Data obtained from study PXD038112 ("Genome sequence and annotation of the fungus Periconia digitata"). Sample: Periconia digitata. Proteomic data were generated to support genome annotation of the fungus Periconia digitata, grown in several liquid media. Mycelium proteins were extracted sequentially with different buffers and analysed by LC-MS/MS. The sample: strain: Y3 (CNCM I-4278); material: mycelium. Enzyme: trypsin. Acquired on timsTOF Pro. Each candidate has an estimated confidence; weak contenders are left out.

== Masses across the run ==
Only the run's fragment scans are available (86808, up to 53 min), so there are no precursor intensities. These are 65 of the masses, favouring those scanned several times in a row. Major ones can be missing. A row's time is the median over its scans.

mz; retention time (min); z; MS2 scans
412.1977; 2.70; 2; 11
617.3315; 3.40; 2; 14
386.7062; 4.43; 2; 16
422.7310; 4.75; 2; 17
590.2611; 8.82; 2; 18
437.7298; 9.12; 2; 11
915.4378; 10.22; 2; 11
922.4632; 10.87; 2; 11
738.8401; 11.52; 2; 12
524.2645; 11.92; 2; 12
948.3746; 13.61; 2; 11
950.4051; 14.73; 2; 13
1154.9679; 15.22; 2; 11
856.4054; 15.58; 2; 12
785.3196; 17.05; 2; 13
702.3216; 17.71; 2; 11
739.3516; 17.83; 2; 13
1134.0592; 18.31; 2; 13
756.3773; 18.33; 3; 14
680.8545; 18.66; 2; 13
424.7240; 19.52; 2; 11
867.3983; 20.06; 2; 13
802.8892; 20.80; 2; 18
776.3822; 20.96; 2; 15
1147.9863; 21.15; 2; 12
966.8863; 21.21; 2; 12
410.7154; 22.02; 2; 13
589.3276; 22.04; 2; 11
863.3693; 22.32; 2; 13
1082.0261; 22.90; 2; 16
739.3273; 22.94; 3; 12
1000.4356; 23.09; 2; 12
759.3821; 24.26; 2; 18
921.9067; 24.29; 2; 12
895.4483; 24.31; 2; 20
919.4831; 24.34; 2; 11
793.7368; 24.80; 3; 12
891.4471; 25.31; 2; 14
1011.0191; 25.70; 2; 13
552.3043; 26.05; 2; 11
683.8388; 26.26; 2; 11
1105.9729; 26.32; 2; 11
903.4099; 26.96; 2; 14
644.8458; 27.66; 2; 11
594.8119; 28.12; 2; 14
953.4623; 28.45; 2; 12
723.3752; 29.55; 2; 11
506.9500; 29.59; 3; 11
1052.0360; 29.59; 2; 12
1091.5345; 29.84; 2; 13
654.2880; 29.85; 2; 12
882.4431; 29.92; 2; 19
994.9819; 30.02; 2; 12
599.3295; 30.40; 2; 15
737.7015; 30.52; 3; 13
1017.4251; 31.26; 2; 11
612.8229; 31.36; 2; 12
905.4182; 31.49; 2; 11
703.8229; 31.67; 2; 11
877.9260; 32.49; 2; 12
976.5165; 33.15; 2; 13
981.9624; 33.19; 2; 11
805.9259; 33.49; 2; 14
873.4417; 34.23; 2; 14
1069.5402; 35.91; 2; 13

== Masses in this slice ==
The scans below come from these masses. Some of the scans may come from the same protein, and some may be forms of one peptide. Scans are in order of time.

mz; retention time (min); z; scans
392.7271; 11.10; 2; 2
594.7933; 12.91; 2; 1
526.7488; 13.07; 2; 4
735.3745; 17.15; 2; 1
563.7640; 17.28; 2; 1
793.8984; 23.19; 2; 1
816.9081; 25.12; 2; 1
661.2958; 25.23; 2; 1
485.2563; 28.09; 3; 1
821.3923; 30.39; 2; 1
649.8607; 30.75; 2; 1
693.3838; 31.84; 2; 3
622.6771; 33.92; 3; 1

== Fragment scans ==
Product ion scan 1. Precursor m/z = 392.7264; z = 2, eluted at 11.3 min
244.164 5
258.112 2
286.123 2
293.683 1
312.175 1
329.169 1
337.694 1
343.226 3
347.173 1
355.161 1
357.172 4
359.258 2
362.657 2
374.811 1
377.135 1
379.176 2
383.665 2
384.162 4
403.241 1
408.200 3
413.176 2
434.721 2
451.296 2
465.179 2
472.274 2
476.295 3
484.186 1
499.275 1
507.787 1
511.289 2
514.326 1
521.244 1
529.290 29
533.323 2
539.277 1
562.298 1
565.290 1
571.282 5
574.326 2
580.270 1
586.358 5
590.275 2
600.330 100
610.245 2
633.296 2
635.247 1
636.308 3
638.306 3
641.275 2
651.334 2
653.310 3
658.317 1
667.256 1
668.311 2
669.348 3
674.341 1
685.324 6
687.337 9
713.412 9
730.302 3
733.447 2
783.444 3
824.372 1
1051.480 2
Sequence: no confident match

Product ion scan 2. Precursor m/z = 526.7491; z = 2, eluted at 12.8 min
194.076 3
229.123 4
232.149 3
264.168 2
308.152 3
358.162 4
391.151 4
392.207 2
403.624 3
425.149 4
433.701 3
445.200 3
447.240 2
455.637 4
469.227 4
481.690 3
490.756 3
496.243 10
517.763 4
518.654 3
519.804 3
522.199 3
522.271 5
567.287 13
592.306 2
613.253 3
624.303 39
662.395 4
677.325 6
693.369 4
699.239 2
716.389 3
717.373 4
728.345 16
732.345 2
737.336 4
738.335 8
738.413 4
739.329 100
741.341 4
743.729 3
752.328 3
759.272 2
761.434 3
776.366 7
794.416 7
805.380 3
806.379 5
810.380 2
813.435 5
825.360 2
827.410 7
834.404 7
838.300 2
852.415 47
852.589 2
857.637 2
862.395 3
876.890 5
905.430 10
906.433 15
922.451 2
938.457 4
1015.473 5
Sequence: AELDGAYGTR [0.99]
Peak identities:
y4: 496.243
y5: 567.287
y6: 624.303
y7: 739.329
y8: 852.415
y8-H2O: 834.404

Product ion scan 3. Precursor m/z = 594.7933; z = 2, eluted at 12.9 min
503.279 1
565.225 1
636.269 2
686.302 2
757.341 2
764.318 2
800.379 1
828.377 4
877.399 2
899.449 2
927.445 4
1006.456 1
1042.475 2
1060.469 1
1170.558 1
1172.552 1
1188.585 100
Sequence: DRDGLEAAVDK [0.90]
Peak identities:
y5: 503.279
b6: 686.302
b7: 757.341
b8: 828.377
b9: 927.445
b10: 1042.475
a8: 800.379
a9: 899.449

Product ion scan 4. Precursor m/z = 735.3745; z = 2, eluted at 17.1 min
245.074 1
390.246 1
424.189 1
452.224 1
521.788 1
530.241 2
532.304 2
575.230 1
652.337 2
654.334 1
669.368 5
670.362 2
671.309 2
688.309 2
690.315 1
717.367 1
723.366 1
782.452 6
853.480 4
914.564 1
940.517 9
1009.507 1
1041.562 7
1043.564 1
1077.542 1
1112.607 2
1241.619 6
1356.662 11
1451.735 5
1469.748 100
Sequence: IDEATSALHAATAAK [0.99]
Peak identities:
y6: 532.304
y7: 669.368
y8: 782.452
y9: 853.480
y10: 940.517
y11: 1041.562
y12: 1112.607
y13: 1241.619
y14: 1356.662
b5: 530.241
b7: 688.309
b10: 1009.507
y7-NH3: 652.337
prec: 1469.748

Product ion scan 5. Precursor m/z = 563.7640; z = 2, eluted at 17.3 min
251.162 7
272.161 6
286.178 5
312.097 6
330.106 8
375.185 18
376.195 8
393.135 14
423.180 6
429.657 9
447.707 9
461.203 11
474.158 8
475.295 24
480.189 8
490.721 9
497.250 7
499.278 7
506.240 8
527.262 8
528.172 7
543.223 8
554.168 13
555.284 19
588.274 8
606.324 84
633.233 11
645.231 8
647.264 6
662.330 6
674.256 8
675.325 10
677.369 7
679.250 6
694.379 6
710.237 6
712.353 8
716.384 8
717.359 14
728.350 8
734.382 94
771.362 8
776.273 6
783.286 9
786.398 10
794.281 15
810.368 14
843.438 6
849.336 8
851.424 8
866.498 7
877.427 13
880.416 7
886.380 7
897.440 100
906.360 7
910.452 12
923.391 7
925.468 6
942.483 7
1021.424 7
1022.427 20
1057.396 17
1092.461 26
Sequence: DNYQMSAIGK [0.99]
Peak identities:
y5: 475.295
y6: 606.324
y7: 734.382
y8: 897.440
y9++: 506.240
b3: 393.135
b8: 923.391
y7-H2O: 716.384
y7-NH3: 717.359
y8-NH3: 880.416
y9-H2O++: 497.250
b8-NH3: 906.360
SAI internal: 272.161

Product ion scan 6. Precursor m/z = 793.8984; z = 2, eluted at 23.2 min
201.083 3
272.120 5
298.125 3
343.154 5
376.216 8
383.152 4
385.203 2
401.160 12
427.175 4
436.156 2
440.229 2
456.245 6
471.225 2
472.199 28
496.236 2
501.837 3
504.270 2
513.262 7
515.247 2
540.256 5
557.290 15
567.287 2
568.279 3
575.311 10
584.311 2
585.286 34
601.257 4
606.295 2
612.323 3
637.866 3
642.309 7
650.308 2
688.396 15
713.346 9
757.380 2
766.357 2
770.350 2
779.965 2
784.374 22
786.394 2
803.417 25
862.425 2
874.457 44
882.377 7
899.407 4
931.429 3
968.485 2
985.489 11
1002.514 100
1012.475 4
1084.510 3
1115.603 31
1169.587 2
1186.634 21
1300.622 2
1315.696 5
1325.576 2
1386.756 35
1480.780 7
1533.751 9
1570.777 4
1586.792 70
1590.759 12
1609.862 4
Sequence: AEAEAIQADLAQSAAK [0.99]
Peak identities:
y4: 376.216
y5: 504.270
y6: 575.311
y7: 688.396
y8: 803.417
y9: 874.457
y10: 1002.514
y11: 1115.603
y12: 1186.634
y13: 1315.696
b2: 201.083
b3: 272.120
b4: 401.160
b5: 472.199
b6: 585.286
b7: 713.346
b8: 784.374
b9: 899.407
b10: 1012.475
y6-H2O: 557.290
y8-NH3: 786.394
y10-NH3: 985.489
y12-NH3: 1169.587
b4-H2O: 383.152
b6-H2O: 567.287
b8-H2O: 766.357
b9-NH3: 882.377
prec: 1586.792
AEAI internal: 385.203

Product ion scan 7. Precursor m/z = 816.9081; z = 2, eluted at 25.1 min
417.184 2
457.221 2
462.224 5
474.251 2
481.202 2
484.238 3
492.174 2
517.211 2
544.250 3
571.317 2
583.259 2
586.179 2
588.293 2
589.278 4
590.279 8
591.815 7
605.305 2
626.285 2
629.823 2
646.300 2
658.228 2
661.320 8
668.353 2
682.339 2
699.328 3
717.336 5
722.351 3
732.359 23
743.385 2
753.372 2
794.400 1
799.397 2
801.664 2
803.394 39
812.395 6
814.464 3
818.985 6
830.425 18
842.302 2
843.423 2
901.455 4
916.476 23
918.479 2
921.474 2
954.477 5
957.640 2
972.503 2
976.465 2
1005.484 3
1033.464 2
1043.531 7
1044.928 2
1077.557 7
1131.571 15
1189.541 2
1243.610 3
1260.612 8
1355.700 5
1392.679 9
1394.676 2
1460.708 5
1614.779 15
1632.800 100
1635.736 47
Sequence: ATSLESQLAAAQESAR [0.99]
Peak identities:
y4: 462.224
y5: 590.279
y6: 661.320
y7: 732.359
y8: 803.394
y9: 916.476
y11: 1131.571
y12: 1260.612
y14: 1460.708
b6: 589.278
b7: 717.336
b8: 830.425
b9: 901.455
b10: 972.503
b11: 1043.531
y13-H2O: 1355.700
y14-NH3++: 722.351
b5-H2O: 484.238
b7-H2O: 699.328
b8-H2O: 812.395
b10-H2O: 954.477
prec: 1632.800

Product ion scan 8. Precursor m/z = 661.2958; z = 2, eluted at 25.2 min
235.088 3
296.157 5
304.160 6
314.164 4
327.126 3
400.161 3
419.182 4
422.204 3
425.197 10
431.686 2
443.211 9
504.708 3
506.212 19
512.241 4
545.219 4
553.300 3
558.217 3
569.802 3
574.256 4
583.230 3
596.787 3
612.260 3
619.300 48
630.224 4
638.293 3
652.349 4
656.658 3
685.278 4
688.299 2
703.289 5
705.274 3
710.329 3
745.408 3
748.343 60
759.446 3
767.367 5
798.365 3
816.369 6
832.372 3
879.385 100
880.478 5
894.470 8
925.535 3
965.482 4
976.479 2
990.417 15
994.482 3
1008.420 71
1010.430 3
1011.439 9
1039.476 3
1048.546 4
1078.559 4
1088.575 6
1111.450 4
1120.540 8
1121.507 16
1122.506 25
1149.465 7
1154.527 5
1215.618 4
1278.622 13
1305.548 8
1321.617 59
Sequence: EALEMELSDER [0.99]
Peak identities:
y2: 304.160
y3: 419.182
y4: 506.212
y5: 619.300
y6: 748.343
y7: 879.385
y8: 1008.420
y8++: 504.708
y9: 1121.507
y10++: 596.787
b3: 314.164
b4: 443.211
b5: 574.256
b6: 703.289
b7: 816.369
y7-NH3++: 431.686
y8-H2O: 990.417
b3-H2O: 296.157
b4-H2O: 425.197
b6-H2O: 685.278
b7-H2O: 798.365

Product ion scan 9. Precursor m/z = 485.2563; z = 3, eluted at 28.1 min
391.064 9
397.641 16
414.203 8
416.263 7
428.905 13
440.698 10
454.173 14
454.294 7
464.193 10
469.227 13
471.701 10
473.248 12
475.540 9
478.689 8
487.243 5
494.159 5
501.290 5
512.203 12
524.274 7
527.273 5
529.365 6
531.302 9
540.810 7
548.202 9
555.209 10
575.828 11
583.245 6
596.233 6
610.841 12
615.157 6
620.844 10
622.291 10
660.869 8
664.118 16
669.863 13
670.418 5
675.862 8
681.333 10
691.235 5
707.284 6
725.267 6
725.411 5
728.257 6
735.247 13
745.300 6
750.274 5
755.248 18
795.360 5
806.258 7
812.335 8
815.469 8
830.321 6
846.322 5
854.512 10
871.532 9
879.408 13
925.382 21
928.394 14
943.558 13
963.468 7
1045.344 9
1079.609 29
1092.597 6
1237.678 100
Sequence: DTSAHAGDGLIGLVK [0.99]
Peak identities:
y5: 529.365
y9: 871.532
y11: 1079.609
y12++: 575.828
y13: 1237.678
y14++: 669.863
b5: 512.203
b6: 583.245
b10: 925.382
y11-H2O++: 531.302
y14-H2O++: 660.869

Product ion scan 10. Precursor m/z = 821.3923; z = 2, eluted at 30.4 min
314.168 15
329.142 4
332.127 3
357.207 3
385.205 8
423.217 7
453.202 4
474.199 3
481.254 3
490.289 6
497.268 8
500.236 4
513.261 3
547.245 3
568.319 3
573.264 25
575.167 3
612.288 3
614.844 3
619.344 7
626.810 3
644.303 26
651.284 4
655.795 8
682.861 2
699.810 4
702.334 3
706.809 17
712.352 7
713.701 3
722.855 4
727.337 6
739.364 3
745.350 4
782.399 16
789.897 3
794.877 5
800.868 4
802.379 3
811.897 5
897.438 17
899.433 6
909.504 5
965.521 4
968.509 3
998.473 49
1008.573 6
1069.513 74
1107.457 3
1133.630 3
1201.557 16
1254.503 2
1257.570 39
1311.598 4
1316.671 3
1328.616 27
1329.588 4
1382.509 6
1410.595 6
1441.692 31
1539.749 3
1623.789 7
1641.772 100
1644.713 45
Sequence: AELAGMATDYETLTR [0.99]
Peak identities:
y4: 490.289
y5: 619.344
y6: 782.399
y7: 897.438
y8: 998.473
y9: 1069.513
y11: 1257.570
y12: 1328.616
y13: 1441.692
b3: 314.168
b4: 385.205
b6: 573.264
b7: 644.303
b8: 745.350
y12-NH3: 1311.598
y12-H2O++: 655.795
y13-H2O++: 712.352
b8-H2O: 727.337
prec: 1641.772

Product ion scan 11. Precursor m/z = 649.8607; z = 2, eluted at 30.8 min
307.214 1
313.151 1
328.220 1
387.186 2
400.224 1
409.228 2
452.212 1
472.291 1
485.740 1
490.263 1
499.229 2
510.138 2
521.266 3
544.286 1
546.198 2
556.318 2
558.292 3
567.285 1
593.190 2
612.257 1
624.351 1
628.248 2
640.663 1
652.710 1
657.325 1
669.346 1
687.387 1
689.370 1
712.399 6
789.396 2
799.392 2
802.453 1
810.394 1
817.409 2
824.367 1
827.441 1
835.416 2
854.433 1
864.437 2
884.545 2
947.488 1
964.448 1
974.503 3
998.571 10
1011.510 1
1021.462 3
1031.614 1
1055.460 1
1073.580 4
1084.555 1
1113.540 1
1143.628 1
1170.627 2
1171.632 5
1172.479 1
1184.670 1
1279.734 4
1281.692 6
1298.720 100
Sequence: KPVFDVPLPMR [0.90]
Peak identities:
y7: 827.441
y8: 974.503
y9: 1073.580
y10: 1170.627
b4: 472.291
b3-H2O: 307.214
prec: 1298.720

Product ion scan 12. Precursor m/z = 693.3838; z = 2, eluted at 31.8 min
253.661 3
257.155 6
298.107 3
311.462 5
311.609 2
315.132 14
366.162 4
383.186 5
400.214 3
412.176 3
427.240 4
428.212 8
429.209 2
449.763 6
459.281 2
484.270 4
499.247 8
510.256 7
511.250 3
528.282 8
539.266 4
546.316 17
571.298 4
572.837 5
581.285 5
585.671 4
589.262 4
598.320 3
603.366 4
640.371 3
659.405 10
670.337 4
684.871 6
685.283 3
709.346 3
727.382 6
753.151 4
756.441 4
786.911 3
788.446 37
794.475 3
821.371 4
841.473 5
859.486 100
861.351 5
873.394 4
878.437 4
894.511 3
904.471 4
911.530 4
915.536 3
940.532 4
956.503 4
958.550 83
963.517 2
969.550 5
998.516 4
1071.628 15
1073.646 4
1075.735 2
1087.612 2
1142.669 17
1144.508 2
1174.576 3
Sequence: NEALVAEISALQK [0.99]
Peak identities:
y4: 459.281
y5: 546.316
y6: 659.405
y7: 788.446
y8: 859.486
y9: 958.550
y10: 1071.628
y11: 1142.669
b3: 315.132
b4: 428.212
b6: 598.320
b10: 998.516
y8-H2O: 841.473
y9-H2O: 940.532
b3-NH3: 298.107
b5-NH3: 510.256
b6-NH3: 581.285
b7-H2O: 709.346
a4: 400.214
prec-NH3++: 684.871

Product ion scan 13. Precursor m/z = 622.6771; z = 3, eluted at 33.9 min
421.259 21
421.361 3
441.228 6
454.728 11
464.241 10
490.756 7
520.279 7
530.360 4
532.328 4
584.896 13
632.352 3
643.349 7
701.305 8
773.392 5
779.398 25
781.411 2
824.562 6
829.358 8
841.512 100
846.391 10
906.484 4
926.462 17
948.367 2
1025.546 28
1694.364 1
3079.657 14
Sequence: none found

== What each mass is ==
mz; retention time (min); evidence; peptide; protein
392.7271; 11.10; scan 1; not assigned; -
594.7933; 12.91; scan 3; DRDGLEAAVDK; Up-regulated during septation protein 1 domain-containing protein (A0A9W4XRZ4)
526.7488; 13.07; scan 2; AELDGAYGTR; Up-regulated during septation protein 1 domain-containing protein (A0A9W4XRZ4)
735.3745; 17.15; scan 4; IDEATSALHAATAAK; Up-regulated during septation protein 1 domain-containing protein (A0A9W4XRZ4)
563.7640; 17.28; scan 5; DNYQMSAIGK; MIF4G domain-containing protein (A0A9W4UEC4)
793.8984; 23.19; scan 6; AEAEAIQADLAQSAAK; Up-regulated during septation protein 1 domain-containing protein (A0A9W4XRZ4)
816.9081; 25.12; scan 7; ATSLESQLAAAQESAR; Up-regulated during septation protein 1 domain-containing protein (A0A9W4XRZ4)
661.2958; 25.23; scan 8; EALEMELSDER; Up-regulated during septation protein 1 domain-containing protein (A0A9W4XRZ4)
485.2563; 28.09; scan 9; DTSAHAGDGLIGLVK; MIF4G domain-containing protein (A0A9W4UEC4)
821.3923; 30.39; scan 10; AELAGMATDYETLTR; Up-regulated during septation protein 1 domain-containing protein (A0A9W4XRZ4)
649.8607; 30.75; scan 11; KPVFDVPLPMR; MIF4G domain-containing protein (A0A9W4UEC4)
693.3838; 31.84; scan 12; NEALVAEISALQK; Up-regulated during septation protein 1 domain-containing protein (A0A9W4XRZ4)
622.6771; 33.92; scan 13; not assigned; -

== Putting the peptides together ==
- Scans 2, 3, 4, 6, 7, 8, 10 and 12: 8 peptides of Up-regulated during septation protein 1 domain-containing protein (PDIGIT_LOCUS3650, A0A9W4XRZ4). These scans cover residues 620-666, 706-715, 737-749, 770-784, 792-802 and 808-818 of its 931 residues.
- Scans 5, 9 and 11: 3 peptides of MIF4G domain-containing protein (PDIGIT_LOCUS7203, A0A9W4UEC4). These scans cover residues 367-381, 904-913 and 1010-1020 of its 1145 residues.